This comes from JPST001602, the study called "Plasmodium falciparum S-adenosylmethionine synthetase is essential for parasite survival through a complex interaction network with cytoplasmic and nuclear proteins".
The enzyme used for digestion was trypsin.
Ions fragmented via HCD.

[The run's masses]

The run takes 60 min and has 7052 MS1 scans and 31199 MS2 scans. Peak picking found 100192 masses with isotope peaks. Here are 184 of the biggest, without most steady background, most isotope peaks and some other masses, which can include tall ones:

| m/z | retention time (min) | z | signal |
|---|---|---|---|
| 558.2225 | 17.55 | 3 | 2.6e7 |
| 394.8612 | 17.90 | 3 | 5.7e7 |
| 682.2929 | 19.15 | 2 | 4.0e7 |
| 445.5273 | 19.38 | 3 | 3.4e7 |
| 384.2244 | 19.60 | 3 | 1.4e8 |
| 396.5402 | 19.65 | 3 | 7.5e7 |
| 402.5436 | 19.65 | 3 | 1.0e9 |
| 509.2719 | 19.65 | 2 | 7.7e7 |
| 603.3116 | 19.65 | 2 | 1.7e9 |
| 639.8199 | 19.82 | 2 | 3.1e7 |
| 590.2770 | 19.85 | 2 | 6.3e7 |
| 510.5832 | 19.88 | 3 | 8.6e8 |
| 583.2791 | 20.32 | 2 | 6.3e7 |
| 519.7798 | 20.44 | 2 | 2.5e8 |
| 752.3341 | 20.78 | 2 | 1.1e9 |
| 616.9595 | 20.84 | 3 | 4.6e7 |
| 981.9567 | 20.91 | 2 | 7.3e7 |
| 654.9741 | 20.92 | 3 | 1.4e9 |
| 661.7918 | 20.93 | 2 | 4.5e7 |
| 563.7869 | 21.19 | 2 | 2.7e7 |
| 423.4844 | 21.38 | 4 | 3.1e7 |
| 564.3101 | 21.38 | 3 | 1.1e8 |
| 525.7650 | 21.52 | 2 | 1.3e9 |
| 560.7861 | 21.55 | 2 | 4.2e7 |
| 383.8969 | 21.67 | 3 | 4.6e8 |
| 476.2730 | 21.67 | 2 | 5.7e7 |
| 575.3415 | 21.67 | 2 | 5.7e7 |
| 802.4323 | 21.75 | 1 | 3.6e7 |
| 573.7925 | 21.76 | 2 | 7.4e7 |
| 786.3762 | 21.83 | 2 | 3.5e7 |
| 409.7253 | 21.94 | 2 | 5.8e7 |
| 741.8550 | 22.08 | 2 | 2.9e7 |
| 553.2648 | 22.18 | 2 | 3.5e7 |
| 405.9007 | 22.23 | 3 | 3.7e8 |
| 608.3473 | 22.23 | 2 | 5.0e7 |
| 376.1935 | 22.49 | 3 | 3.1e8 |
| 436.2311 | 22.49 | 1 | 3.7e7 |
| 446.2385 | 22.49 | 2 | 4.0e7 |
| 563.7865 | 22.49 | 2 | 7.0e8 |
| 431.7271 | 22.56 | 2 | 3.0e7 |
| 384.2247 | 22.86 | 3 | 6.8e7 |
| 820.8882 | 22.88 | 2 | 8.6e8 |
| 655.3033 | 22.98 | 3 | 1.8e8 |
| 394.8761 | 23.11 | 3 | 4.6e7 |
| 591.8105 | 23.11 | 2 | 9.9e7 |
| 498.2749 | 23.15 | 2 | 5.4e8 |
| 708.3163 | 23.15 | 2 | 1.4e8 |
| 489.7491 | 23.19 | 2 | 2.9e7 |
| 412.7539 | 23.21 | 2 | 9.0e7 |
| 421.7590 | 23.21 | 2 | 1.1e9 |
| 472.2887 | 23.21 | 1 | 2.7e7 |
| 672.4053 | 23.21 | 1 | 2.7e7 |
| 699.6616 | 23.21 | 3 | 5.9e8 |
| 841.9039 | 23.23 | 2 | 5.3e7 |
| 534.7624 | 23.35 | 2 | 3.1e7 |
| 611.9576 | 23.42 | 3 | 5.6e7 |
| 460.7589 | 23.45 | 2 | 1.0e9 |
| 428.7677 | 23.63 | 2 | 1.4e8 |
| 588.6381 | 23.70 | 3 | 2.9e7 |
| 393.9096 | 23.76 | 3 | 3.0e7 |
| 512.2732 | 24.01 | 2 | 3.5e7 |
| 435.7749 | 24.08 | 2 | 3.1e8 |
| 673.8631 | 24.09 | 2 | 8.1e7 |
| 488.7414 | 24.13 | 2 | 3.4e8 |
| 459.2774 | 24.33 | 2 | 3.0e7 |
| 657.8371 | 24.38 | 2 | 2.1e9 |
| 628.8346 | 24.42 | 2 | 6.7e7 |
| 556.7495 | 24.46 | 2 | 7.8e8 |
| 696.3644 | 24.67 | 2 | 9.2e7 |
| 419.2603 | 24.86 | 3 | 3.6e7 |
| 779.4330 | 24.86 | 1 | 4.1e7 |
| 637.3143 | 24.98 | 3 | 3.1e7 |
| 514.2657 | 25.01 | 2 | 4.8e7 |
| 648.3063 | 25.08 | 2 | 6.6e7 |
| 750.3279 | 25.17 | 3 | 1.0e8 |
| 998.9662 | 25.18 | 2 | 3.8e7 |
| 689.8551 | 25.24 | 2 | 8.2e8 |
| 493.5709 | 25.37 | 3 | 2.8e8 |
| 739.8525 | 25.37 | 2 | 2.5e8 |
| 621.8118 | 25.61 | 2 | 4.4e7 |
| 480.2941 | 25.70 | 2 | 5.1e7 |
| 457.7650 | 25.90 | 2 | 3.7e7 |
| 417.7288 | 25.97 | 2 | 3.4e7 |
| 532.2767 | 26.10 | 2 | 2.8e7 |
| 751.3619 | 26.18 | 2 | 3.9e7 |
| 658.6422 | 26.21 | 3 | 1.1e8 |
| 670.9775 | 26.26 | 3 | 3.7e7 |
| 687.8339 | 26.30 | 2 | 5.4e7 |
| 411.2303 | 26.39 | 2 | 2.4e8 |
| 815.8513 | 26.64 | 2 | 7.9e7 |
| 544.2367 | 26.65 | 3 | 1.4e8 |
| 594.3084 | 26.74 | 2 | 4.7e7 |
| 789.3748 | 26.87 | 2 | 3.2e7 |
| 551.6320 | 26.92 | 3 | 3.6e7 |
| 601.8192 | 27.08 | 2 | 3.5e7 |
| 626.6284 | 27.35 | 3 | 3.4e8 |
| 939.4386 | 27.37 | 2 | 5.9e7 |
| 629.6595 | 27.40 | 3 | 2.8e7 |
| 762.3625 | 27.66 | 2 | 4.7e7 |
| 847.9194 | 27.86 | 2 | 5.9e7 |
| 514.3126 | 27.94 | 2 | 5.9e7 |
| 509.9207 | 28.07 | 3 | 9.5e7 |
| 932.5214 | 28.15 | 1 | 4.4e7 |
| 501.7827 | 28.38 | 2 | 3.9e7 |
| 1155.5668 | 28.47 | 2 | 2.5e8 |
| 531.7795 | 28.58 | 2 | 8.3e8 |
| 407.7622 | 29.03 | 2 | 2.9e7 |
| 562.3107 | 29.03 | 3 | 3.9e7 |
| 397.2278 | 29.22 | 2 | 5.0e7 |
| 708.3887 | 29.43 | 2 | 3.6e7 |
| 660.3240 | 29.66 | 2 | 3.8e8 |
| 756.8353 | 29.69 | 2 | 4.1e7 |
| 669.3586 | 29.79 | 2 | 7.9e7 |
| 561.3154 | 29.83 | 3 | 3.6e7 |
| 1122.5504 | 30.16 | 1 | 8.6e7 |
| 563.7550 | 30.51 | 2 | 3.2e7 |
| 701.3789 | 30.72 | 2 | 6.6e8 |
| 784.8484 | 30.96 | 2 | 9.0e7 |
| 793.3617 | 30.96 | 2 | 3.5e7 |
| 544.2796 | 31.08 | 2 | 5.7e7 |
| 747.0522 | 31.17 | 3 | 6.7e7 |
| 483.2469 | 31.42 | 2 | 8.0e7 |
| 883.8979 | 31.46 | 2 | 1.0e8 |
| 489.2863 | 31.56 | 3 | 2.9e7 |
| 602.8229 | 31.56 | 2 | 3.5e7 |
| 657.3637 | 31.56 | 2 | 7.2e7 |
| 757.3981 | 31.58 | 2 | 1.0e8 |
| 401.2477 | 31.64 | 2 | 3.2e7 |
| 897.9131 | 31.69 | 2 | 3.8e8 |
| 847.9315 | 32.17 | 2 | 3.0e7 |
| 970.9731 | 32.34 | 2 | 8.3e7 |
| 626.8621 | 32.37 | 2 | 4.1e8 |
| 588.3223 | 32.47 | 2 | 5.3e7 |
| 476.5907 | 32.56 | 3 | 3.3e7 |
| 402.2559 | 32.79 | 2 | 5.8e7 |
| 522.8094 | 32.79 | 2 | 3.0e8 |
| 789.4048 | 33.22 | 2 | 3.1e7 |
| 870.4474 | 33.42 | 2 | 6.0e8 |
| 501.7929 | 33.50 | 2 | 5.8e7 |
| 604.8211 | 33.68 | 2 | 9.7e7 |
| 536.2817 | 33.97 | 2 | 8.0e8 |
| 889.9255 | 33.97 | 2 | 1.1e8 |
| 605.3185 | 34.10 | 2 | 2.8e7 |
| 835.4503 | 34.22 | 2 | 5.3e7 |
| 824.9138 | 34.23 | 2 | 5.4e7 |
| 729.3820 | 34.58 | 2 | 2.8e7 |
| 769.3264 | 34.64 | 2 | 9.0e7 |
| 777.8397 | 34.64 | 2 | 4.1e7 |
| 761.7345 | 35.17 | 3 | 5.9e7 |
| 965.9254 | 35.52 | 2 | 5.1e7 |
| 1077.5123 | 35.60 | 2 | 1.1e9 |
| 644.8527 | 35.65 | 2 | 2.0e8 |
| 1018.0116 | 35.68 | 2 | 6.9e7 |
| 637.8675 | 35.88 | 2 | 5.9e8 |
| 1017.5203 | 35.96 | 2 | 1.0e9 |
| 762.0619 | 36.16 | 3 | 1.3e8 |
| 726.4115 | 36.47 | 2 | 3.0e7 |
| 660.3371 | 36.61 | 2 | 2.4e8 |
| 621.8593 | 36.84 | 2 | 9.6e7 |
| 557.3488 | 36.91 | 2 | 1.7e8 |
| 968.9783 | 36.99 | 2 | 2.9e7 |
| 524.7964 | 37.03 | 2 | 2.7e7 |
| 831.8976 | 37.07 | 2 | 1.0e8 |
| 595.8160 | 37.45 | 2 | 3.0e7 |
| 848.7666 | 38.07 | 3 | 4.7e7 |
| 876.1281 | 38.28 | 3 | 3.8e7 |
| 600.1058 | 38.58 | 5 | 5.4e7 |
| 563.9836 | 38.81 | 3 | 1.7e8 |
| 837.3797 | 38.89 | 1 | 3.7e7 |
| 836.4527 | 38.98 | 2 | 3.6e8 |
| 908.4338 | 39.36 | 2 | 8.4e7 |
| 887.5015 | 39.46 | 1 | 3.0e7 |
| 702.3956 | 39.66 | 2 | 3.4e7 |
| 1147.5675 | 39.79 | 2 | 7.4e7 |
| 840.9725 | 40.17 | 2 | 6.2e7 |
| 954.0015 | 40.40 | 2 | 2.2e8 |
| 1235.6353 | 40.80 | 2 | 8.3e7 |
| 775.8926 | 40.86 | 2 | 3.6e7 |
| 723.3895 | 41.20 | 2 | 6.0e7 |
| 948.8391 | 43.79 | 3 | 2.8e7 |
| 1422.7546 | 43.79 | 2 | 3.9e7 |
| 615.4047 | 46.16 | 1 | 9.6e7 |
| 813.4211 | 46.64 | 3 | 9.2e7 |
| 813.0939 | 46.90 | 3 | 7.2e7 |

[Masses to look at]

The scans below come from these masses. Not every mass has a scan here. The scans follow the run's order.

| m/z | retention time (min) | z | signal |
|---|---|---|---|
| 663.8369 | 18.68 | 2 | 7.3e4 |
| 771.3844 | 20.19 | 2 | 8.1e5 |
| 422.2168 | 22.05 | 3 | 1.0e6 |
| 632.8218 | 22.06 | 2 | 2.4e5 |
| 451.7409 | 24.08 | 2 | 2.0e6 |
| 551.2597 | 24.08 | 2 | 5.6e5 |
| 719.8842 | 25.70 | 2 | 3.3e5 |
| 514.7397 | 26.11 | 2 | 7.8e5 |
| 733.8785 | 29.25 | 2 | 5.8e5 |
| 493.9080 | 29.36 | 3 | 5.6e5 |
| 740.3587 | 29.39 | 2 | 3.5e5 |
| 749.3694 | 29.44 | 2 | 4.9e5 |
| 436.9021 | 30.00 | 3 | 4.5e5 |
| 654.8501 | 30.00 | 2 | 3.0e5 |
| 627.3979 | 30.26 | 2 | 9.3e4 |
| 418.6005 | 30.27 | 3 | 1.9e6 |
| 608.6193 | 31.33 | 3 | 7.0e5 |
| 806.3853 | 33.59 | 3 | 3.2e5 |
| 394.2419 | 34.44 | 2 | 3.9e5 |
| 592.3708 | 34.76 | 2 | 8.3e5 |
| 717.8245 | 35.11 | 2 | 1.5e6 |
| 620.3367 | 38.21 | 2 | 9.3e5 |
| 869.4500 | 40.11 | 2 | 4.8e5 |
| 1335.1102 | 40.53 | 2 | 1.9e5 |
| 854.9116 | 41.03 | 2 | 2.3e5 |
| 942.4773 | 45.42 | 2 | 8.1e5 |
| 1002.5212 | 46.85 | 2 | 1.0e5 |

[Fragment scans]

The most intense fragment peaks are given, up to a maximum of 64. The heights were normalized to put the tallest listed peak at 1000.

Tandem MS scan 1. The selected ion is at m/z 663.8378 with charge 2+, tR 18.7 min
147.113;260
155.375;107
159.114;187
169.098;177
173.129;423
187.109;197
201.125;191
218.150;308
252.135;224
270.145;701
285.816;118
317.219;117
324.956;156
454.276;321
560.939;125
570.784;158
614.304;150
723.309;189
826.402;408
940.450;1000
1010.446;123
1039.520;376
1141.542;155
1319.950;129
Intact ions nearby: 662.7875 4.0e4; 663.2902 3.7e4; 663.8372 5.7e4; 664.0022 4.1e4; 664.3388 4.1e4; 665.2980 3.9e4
Identified fragments: y1 = 147.11, a2 = 159.11, b2-18 = 169.10, b2 = 187.11, y2-17 = 201.13, y2 = 218.15, b3-18 = 270.15, y3 = 317.22, y4 = 454.28, y10^2 = 570.78, y11^2 = 614.30, y7 = 826.40, y8 = 940.45, b9 = 1010.45, y9 = 1039.52
Suggested sequence: VSTVNNEEHVAK
Estimated probability: 0.99
Alternative assignments: n/a

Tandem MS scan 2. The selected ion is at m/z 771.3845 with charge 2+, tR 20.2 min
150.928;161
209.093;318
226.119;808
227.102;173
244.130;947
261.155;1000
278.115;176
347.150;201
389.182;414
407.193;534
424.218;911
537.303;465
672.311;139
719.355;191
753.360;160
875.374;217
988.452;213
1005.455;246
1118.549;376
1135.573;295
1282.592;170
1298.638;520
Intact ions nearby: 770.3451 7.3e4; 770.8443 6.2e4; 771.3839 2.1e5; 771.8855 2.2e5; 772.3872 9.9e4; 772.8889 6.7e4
Identified fragments: b2-18 = 226.12, b2-17 = 227.10, b2 = 244.13, y2 = 261.16, int YN = 278.12, b3-18 = 389.18, b3 = 407.19, y3 = 424.22, y4 = 537.30, b8 = 1005.46, b9 = 1118.55, y9 = 1135.57, y10 = 1298.64
Suggested sequence: DKYNEQNIIYNK
Estimated probability: 0.90
Alternative assignments: n/a

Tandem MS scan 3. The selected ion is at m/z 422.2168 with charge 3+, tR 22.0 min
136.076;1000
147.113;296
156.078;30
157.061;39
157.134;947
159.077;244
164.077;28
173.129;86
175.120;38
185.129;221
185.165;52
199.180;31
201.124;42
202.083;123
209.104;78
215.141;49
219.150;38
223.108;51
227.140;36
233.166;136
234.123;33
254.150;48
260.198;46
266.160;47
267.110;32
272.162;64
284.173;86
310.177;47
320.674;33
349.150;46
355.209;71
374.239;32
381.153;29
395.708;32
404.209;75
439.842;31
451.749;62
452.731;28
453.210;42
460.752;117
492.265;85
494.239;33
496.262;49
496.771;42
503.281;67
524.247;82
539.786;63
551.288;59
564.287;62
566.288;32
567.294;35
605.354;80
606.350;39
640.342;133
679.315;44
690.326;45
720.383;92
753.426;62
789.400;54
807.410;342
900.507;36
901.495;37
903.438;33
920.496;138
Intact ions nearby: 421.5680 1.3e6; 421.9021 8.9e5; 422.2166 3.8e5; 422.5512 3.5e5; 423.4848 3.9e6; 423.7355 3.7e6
Identified fragments: immonium Y = 136.08, y1 = 147.11, a2 = 223.11, y2 = 260.20, y5^2 = 320.67, int SNF = 349.15, y3 = 374.24, int HEN = 381.15, int IHEN = 494.24, y4 = 503.28, y9^2 = 551.29, y5 = 640.34, y6 = 753.43, y7 = 900.51
Suggested sequence: YSNFIHENIK
Estimated probability: 0.99
Alternative assignments: n/a

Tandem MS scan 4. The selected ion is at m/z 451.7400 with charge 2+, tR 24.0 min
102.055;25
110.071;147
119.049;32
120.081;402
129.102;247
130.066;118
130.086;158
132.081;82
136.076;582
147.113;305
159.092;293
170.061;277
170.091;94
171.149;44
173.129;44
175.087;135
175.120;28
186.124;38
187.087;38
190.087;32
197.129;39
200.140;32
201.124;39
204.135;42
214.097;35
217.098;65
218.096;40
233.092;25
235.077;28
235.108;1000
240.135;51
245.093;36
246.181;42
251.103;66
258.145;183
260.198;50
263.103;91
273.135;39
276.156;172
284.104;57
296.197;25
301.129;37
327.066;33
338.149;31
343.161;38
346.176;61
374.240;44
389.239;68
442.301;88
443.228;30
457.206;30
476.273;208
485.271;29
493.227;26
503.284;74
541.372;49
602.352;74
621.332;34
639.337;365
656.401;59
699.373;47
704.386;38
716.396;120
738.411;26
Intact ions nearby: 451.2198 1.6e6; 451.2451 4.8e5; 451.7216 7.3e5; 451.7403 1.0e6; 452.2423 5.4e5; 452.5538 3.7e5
Identified fragments: immonium E = 102.06, y1-18 = 129.10, y1-17 = 130.09, y1 = 147.11, immonium W = 159.09, y2 = 260.20, a2 = 273.14, b2-17 = 284.10, b2 = 301.13, y3 = 374.24, prec-17^2 = 443.23, y4-18 = 485.27, y4 = 503.28, y5 = 602.35, y6-17 = 699.37, y6 = 716.40
Suggested sequence: WNVENIK
Estimated probability: 0.99
Alternative assignments: n/a

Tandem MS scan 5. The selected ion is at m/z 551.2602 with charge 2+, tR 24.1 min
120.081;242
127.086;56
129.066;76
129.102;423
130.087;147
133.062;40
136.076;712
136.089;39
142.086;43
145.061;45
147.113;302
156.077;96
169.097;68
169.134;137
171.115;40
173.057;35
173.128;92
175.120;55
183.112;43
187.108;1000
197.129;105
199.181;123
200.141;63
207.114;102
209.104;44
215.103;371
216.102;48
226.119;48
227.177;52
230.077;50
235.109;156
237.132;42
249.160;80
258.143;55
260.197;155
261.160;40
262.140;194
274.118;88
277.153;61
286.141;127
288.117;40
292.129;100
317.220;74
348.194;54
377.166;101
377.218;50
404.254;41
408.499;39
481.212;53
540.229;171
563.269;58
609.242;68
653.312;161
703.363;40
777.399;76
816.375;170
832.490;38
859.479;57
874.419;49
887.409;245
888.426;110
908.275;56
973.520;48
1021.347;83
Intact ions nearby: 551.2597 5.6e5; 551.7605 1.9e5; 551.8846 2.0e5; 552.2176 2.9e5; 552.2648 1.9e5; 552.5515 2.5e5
Identified fragments: y1-18 = 129.10, y1-17 = 130.09, immonium Y = 136.08, y1 = 147.11, a2 = 187.11, int AY-28 = 207.11, b2 = 215.10, int AY = 235.11, int YL-28 = 249.16, a3 = 258.14, y2 = 262.14, int YL = 277.15, b3 = 286.14, int AYL = 348.19, y3 = 377.17, y4 = 540.23, y5 = 653.31, y6 = 816.38, y7 = 887.41
Suggested sequence: DVAYLYDDK
Estimated probability: 0.99
Alternative assignments: n/a

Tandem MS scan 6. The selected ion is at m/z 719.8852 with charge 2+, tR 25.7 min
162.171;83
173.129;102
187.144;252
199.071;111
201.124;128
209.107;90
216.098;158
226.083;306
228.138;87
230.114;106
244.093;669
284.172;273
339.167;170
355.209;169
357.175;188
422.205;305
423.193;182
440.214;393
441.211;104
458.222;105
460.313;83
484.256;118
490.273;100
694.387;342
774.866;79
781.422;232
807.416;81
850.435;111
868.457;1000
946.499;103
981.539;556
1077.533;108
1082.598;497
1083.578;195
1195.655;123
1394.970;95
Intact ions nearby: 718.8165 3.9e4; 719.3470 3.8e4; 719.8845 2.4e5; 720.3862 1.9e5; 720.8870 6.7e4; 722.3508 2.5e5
Identified fragments: int IS-28 = 173.13, int IS = 201.12, a2 = 216.10, b2-18 = 226.08, b2 = 244.09, y2 = 284.17, b3-18 = 339.17, y3 = 355.21, b3 = 357.18, b4-18 = 440.21, b4 = 458.22, y4 = 484.26, y6 = 694.39, y7 = 781.42, y8-18 = 850.44, y8 = 868.46, y9 = 981.54, y10 = 1082.60, y11 = 1195.66
Suggested sequence: ENLTISSPLEAHK
Estimated probability: 0.99
Alternative assignments: n/a

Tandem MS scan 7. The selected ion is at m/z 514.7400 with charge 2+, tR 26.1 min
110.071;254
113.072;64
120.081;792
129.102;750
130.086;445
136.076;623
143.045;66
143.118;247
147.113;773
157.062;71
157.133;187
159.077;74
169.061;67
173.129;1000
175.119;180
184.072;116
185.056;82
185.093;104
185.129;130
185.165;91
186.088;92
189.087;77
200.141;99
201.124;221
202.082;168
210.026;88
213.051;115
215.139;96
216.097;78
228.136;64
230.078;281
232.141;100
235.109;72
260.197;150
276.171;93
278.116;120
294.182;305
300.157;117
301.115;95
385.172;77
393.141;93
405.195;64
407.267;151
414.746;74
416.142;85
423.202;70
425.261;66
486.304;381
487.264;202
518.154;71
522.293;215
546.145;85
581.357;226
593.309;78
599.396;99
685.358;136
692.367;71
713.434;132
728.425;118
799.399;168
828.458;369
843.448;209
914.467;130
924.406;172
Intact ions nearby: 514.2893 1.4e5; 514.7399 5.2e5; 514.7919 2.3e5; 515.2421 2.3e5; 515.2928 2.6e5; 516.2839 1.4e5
Identified fragments: immonium F = 120.08, y1-18 = 129.10, y1-17 = 130.09, immonium Y = 136.08, y1 = 147.11, a2 = 202.08, b2-17 = 213.05, b2 = 230.08, y2-18 = 276.17, y2 = 294.18, int DNY = 393.14, y3 = 407.27, y4 = 522.29, y5 = 685.36, y6 = 799.40
Suggested sequence: NDNYDLFK
Estimated probability: 0.99
Alternative assignments: n/a

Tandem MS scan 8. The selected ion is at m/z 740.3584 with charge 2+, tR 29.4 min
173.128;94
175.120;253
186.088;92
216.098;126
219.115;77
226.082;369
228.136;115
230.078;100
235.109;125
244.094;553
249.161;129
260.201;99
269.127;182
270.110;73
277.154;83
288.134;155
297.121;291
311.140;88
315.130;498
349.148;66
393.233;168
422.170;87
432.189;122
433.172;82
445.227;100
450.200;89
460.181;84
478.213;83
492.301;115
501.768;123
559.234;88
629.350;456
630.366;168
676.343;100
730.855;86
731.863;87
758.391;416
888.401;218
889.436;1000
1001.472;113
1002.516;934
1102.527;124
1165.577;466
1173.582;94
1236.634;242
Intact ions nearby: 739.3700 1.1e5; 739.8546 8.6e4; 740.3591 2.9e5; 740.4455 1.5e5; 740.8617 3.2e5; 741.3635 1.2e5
Identified fragments: y1 = 175.12, int NA = 186.09, a2 = 216.10, int FA = 219.12, b2-18 = 226.08, int AY = 235.11, b2 = 244.09, int YL-28 = 249.16, int YL = 277.15, b3-18 = 297.12, b3 = 315.13, y7^2 = 445.23, b4-18 = 460.18, y4 = 492.30, y8^2 = 501.77, y5 = 629.35, y6 = 758.39, y7 = 889.44, y8 = 1002.52, y9 = 1165.58, y10 = 1236.63
Suggested sequence: ENAYLMEHVFAR
Estimated probability: 0.99
Alternative assignments: n/a

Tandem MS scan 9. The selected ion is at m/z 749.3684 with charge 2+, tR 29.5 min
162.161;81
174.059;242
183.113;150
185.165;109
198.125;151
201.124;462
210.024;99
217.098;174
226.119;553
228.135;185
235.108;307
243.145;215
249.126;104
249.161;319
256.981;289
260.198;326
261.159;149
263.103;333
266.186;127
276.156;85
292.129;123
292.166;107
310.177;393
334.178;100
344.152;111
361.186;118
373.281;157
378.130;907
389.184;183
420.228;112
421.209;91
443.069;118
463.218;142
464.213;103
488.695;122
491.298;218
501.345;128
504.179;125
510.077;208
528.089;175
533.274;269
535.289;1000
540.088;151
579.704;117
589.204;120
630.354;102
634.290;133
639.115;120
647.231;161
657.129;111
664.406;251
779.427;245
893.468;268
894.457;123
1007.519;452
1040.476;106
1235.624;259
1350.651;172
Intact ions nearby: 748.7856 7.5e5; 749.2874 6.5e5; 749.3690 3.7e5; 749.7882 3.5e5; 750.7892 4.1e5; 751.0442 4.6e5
Identified fragments: a2 = 235.11, y2 = 260.20, b2 = 263.10, y3 = 373.28, b3 = 378.13, y4 = 501.35, y5 = 664.41, y6 = 779.43, y7 = 893.47, y8 = 1007.52, y10 = 1235.62, y11 = 1350.65
Suggested sequence: FDDLNNDYQIIK
Estimated probability: 0.99
Alternative assignments: n/a

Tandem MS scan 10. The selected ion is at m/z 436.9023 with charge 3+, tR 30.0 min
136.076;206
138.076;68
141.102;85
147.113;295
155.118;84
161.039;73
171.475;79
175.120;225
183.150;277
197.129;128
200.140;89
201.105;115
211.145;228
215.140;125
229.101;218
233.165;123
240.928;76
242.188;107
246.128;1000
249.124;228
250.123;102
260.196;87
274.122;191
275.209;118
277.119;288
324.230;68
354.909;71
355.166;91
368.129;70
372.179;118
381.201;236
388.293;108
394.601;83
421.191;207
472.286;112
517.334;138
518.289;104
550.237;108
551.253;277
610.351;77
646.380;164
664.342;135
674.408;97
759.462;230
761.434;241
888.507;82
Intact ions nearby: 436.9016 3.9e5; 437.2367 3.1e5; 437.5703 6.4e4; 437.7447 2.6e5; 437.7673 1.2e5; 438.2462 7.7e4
Identified fragments: y1 = 147.11, a2 = 246.13, b2 = 274.12, y2 = 275.21, int ELE = 372.18, y3 = 388.29, b3 = 421.19, y4 = 517.33, y8^2 = 518.29, b4 = 550.24, y5 = 646.38, y6 = 759.46, y7 = 888.51
Suggested sequence: C(cam)IFELEELKK
Estimated probability: 0.99
Alternative assignments: n/a

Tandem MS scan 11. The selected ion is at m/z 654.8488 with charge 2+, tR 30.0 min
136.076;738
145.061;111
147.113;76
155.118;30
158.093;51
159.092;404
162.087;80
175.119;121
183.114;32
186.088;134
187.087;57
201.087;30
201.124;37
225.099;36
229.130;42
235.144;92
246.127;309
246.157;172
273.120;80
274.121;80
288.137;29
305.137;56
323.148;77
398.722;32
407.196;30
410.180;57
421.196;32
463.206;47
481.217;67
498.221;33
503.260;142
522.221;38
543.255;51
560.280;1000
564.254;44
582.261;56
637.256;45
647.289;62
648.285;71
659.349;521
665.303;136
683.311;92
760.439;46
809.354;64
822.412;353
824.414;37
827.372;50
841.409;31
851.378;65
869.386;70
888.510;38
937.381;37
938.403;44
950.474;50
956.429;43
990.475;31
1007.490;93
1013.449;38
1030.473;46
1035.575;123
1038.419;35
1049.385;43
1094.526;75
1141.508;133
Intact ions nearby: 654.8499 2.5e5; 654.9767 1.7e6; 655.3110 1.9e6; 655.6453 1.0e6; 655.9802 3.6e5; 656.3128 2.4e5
Same neutral mass as scan 10, at another charge and at about the same time. Shared peaks include that scan's b2, b3, y1 and y7.
Identified fragments: y1 = 147.11, a2 = 246.13, b2 = 274.12, b3 = 421.20, y7 = 888.51, y8 = 1035.58
Suggested sequence: C(cam)IFELEELKK
Estimated probability: 0.85
Alternative assignments: another sequence or form 0.15
Likely interfering peptide: NAHSATTWSGQYVGGAEAR/3 at m/z 654.98, with y1 = 175.12, b2 = 186.09, y2 = 246.16, b3 = 323.15, b4 = 410.18, b5 = 481.22, y5 = 503.26, y6 = 560.28, b6 = 582.26, y7 = 659.35, b7 = 683.31, y8 = 822.41, y9 = 950.47, b9 = 956.43, y10 = 1007.49, b10 = 1013.45, y11 = 1094.53, b11 = 1141.51

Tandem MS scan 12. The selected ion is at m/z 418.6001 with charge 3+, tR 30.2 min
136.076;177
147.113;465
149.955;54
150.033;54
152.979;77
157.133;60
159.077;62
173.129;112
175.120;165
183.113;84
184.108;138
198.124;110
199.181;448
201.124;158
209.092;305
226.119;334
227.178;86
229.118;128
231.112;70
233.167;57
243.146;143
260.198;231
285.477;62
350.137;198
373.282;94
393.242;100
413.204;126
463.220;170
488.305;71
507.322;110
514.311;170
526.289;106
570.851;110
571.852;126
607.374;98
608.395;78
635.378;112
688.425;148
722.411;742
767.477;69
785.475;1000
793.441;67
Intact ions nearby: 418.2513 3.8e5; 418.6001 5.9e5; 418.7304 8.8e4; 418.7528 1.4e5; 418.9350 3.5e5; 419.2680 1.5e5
Identified fragments: y1 = 147.11, int SL-28 = 173.13, int SL-18 = 183.11, a2 = 199.18, int SL = 201.12, b2 = 227.18, int LD = 229.12, int NK = 243.15, y2 = 260.20, y3 = 373.28, y7^2 = 393.24, int PSLD = 413.20, y4 = 488.31, y9^2 = 514.31, int PSLDL = 526.29, y10^2 = 570.85, b6-18 = 635.38, y6 = 688.43, y7-18 = 767.48, y7 = 785.48
Suggested sequence: LLNKPSLDLLK
Estimated probability: 0.99
Alternative assignments: n/a

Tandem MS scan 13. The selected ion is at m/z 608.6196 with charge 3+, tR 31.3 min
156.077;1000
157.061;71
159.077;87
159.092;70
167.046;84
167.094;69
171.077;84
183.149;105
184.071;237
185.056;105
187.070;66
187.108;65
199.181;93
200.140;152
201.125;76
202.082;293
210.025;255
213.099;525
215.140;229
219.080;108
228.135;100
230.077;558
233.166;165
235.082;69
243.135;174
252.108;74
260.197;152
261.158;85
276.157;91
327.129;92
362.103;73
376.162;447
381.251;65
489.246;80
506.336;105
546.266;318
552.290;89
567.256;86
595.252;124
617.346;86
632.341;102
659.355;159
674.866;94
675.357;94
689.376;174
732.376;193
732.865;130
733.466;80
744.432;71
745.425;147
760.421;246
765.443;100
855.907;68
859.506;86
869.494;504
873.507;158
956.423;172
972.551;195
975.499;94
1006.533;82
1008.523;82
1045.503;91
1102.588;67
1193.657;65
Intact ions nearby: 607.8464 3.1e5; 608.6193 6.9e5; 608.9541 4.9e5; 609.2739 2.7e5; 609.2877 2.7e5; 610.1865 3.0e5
Identified fragments: y1 = 156.08, int IN-28 = 200.14, a2 = 202.08, y2 = 213.10, int IN = 228.14, b2 = 230.08, int NH = 252.11, int DMD = 362.10, y3 = 376.16, int PLIG = 381.25, y4 = 489.25, y5 = 546.27, y10-17^2 = 552.29, y11^2 = 617.35, y6 = 659.36, y12^2 = 674.87, y13^2 = 732.38, y8 = 869.49, y9 = 1006.53
Suggested sequence: NDMDDINHPLIGIYGH
Estimated probability: 0.99
Alternative assignments: n/a

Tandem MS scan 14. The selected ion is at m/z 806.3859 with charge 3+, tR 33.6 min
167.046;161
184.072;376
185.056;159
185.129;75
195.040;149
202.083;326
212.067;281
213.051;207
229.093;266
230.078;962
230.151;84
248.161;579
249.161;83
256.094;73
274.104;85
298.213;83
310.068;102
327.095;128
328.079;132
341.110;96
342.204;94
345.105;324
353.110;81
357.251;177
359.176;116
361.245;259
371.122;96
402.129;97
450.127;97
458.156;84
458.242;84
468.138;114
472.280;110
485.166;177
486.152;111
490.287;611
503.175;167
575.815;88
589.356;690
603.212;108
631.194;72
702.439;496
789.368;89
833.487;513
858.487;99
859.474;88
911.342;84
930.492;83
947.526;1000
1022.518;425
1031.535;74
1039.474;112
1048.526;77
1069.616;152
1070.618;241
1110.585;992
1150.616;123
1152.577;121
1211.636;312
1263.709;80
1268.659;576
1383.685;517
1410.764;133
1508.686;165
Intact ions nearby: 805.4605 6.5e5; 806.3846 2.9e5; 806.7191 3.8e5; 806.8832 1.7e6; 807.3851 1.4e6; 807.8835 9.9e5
Identified fragments: b2-17 = 212.07, b2 = 229.09, b3-17 = 341.11, y3 = 357.25, y9^2 = 575.82, y8 = 1022.52, y9 = 1150.62, y10 = 1263.71, y11 = 1410.76
Suggested sequence: NNEEENNYFIKPYFEEPLK
Estimated probability: 0.90
Alternative assignments: n/a

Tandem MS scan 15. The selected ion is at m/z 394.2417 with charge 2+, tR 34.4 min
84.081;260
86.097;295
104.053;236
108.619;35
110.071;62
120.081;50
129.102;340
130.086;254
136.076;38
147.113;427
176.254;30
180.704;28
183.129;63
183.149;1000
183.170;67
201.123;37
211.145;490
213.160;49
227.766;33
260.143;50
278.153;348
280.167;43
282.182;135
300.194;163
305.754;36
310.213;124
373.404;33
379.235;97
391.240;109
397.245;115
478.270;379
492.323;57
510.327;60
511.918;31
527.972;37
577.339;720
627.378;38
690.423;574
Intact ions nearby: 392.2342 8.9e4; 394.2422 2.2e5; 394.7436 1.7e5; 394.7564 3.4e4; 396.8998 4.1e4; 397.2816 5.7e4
Identified fragments: immonium K-17 = 84.08, immonium L/I = 86.10, immonium M = 104.05, y1-18 = 129.10, y1-17 = 130.09, y1 = 147.11, a2 = 183.15, int SL = 201.12, b2 = 211.15, int LV = 213.16, y2-18 = 260.14, y2 = 278.15, y5-18^2 = 280.17, int LVS-18 = 282.18, int LVS = 300.19, b3 = 310.21, b4-18 = 379.24, y3 = 391.24, b4 = 397.25, y4 = 478.27, b5-18 = 492.32, b5 = 510.33, y5 = 577.34, y6 = 690.42
Suggested sequence: PLVSLMK
Estimated probability: 0.99
Alternative assignments: n/a

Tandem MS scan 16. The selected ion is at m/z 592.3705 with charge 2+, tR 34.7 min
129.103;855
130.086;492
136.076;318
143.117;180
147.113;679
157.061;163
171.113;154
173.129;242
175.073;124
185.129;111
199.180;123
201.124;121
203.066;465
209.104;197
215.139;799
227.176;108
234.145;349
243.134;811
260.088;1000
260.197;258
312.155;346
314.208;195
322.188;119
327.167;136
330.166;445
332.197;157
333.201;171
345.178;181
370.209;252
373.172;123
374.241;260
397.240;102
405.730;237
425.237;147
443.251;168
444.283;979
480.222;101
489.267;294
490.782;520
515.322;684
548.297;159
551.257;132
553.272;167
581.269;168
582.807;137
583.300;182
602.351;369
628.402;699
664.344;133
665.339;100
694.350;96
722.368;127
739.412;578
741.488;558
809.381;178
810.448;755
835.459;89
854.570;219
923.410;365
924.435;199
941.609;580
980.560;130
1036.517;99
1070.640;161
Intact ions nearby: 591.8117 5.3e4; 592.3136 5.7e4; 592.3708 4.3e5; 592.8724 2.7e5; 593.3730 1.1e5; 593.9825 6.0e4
Identified fragments: y1-18 = 129.10, y1-17 = 130.09, y1 = 147.11, int SL-28 = 173.13, int IA = 185.13, int LL-28 = 199.18, int SL = 201.12, a2 = 215.14, int LL = 227.18, y2 = 234.15, b2 = 243.13, b3-18 = 312.16, int SLL = 314.21, b3 = 330.17, b4-18 = 425.24, b4 = 443.25, y4 = 444.28, y5 = 515.32, y6 = 628.40, y7 = 741.49, y8 = 854.57, y9 = 941.61, y10 = 1070.64
Suggested sequence: IESLLIAPISK
Estimated probability: 0.99
Alternative assignments: n/a

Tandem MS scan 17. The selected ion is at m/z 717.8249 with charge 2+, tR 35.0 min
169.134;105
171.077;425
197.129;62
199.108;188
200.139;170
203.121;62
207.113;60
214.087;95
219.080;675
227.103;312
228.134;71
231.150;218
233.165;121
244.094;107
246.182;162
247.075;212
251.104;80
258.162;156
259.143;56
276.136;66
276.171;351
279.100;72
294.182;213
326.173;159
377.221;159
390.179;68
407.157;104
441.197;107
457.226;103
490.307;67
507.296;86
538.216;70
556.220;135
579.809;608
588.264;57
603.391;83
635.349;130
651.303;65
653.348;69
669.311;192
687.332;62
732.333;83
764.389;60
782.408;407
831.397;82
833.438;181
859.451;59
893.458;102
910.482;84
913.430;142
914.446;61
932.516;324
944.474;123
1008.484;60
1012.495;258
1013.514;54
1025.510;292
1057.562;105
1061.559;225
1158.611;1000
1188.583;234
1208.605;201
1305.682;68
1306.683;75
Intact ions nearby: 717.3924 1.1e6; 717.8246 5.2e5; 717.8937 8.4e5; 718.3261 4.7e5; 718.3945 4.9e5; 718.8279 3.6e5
Identified fragments: a2 = 219.08, b2 = 247.08, y2 = 294.18, int FQN = 390.18, int YDQ = 407.16, y4 = 507.30, y5 = 635.35, y10-18^2 = 651.30, y6 = 782.41, y7-17 = 893.46, y7 = 910.48, y8-17 = 1008.48, y8 = 1025.51, y9 = 1188.58
Suggested sequence: DMYDQFQNVFK
Estimated probability: 0.99
Alternative assignments: n/a
Likely interfering peptide: KFPEVDDLIMVK/2 at m/z 717.39, with y2 = 246.18, b2 = 276.17, y3 = 377.22, y4 = 490.31, y5 = 603.39, y8 = 932.52, b8 = 944.47, b9 = 1057.56, y9 = 1061.56, y10 = 1158.61, y11 = 1305.68

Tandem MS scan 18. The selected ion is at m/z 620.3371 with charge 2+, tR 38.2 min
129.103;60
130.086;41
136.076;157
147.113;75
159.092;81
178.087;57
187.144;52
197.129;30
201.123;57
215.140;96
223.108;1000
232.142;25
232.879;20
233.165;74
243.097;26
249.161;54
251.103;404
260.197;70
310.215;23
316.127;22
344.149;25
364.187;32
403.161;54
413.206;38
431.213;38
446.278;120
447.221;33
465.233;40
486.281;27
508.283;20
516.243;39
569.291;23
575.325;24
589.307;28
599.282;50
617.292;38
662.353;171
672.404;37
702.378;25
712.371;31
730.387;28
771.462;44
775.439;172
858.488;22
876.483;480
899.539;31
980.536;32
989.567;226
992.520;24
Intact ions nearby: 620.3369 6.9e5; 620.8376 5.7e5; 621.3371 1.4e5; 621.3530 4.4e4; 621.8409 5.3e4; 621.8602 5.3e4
Identified fragments: y1-18 = 129.10, y1-17 = 130.09, immonium Y = 136.08, y1 = 147.11, immonium W = 159.09, int IT-28 = 187.14, int IT-18 = 197.13, int LS = 201.12, int IT = 215.14, a2 = 223.11, b2 = 251.10, y2 = 260.20, b3 = 364.19, int SEW = 403.16, int TLSE = 431.21, y3 = 446.28, b4-18 = 447.22, b4 = 465.23, y8-18^2 = 486.28, int LSEW = 516.24, y4 = 575.33, y5 = 662.35, y6 = 775.44, y7 = 876.48, y8 = 989.57
Suggested sequence: SYITLSEWLK
Estimated probability: 0.99
Alternative assignments: n/a

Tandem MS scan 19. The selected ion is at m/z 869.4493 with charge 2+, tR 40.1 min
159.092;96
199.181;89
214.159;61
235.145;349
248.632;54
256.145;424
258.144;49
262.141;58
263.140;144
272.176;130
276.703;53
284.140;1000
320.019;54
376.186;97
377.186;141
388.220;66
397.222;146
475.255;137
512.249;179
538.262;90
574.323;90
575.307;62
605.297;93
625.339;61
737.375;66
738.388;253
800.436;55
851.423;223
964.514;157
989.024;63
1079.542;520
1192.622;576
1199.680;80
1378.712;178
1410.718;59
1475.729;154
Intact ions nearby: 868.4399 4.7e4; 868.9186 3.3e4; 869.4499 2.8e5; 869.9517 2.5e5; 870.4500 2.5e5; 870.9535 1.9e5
Identified fragments: immonium W = 159.09, a2 = 235.15, int PW-28 = 256.15, y2 = 262.14, b2 = 263.14, int PW = 284.14, y3 = 376.19, int NYV = 377.19, y4 = 475.26, int PWID = 512.25, y5 = 574.32, int PWIDI = 625.34, y6 = 737.38, y12^2 = 738.39, y7 = 851.42, y8 = 964.51, y9 = 1079.54, y10 = 1192.62, y11 = 1378.71, y12 = 1475.73
Suggested sequence: YVPWIDINYVVNDK
Estimated probability: 0.99
Alternative assignments: n/a

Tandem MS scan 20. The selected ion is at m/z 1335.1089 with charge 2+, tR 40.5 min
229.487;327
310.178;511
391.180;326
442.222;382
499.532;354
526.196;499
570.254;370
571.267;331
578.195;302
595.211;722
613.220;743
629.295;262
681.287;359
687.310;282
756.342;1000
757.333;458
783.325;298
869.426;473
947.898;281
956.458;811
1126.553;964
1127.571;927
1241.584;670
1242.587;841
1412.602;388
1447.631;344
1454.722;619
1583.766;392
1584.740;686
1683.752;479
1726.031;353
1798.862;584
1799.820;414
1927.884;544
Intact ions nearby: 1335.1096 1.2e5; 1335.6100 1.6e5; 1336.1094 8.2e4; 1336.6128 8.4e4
Identified fragments: y2 = 310.18, b5-17 = 526.20, y4 = 570.25, b6-17 = 613.22, y5 = 756.34, y6 = 869.43, y7 = 956.46, y9 = 1126.55, y10 = 1241.58, y10 isotope = 1242.59, y12 = 1454.72, y13 = 1583.77
Suggested sequence: QANDNSLEDVENVDGLSLWEMYK
Estimated probability: 0.90
Alternative assignments: n/a

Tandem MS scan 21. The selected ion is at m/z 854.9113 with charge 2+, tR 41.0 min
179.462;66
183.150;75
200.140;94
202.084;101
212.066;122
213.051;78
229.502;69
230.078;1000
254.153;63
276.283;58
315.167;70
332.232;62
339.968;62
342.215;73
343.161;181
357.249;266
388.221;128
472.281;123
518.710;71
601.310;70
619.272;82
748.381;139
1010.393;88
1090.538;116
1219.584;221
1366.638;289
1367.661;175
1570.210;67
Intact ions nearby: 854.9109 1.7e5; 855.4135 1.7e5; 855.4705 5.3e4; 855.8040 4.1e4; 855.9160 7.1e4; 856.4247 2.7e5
Identified fragments: a2 = 202.08, b2-18 = 212.07, b2-17 = 213.05, b2 = 230.08, a3 = 315.17, b3 = 343.16, y3 = 357.25, y4 = 472.28, y5 = 601.31, b5 = 619.27, y6 = 748.38, y9 = 1090.54, y10 = 1219.58, y11 = 1366.64
Suggested sequence: DNIFEDNIFEDPLK
Estimated probability: 0.99
Alternative assignments: n/a

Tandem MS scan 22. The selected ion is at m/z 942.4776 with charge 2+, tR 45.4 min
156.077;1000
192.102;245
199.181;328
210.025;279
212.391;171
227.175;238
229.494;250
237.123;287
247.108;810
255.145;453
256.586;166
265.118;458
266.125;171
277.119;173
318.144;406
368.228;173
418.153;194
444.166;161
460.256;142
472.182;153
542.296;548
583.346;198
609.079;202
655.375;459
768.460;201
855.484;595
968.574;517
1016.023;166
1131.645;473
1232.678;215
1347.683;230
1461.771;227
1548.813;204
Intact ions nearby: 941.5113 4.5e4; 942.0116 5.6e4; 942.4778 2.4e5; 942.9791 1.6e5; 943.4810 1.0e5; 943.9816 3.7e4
Identified fragments: y1 = 156.08, int II-28 = 199.18, int II = 227.18, a2 = 237.12, b2-18 = 247.11, y2 = 255.15, b2 = 265.12, b3-18 = 318.14, y3 = 368.23, int SNDT = 418.15, y5 = 542.30, y6 = 655.38, y7 = 768.46, y8 = 855.48, y9 = 968.57, y10 = 1131.65, y11 = 1232.68, y13 = 1461.77, y14 = 1548.81
Suggested sequence: YTASNDTYLSIISSLVH
Estimated probability: 0.99
Alternative assignments: n/a

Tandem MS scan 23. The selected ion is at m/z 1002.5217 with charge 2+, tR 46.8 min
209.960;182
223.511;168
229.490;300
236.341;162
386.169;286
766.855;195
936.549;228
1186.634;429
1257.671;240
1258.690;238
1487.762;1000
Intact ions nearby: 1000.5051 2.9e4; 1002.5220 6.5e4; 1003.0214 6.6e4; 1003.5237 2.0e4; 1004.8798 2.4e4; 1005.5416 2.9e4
Identified fragments: b4-18 = 386.17, y8 = 936.55, y10 = 1186.63, y11 = 1257.67, y13 = 1487.76
Suggested sequence: TTNSITEASYSFLTSLIR
Estimated probability: 0.60
Alternative assignments: another sequence or form 0.40

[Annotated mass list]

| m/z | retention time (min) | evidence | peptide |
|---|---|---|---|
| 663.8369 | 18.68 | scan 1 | VSTVNNEEHVAK |
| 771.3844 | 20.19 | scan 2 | DKYNEQNIIYNK |
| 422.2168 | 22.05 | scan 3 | YSNFIHENIK |
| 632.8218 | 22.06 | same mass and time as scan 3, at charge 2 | YSNFIHENIK |
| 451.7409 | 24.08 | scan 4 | WNVENIK |
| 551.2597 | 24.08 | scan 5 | DVAYLYDDK |
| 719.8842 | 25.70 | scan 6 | ENLTISSPLEAHK |
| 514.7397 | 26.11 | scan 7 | NDNYDLFK |
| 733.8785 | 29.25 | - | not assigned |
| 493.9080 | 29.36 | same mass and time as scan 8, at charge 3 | ENAYLMEHVFAR |
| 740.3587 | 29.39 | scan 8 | ENAYLMEHVFAR |
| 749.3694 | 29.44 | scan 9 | FDDLNNDYQIIK |
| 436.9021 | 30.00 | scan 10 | C(cam)IFELEELKK |
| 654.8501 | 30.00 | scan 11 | C(cam)IFELEELKK |
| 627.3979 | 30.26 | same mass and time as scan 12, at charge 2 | LLNKPSLDLLK |
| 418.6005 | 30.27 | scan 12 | LLNKPSLDLLK |
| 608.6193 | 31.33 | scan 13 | NDMDDINHPLIGIYGH |
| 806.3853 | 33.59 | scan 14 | NNEEENNYFIKPYFEEPLK |
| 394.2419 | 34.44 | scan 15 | PLVSLMK |
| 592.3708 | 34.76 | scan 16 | IESLLIAPISK |
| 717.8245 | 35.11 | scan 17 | DMYDQFQNVFK |
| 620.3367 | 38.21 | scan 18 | SYITLSEWLK |
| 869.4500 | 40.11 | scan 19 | YVPWIDINYVVNDK |
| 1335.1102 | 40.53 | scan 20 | QANDNSLEDVENVDGLSLWEMYK |
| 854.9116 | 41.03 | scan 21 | DNIFEDNIFEDPLK |
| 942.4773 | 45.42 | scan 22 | YTASNDTYLSIISSLVH |
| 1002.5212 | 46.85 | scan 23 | TTNSITEASYSFLTSLIR (uncertain) |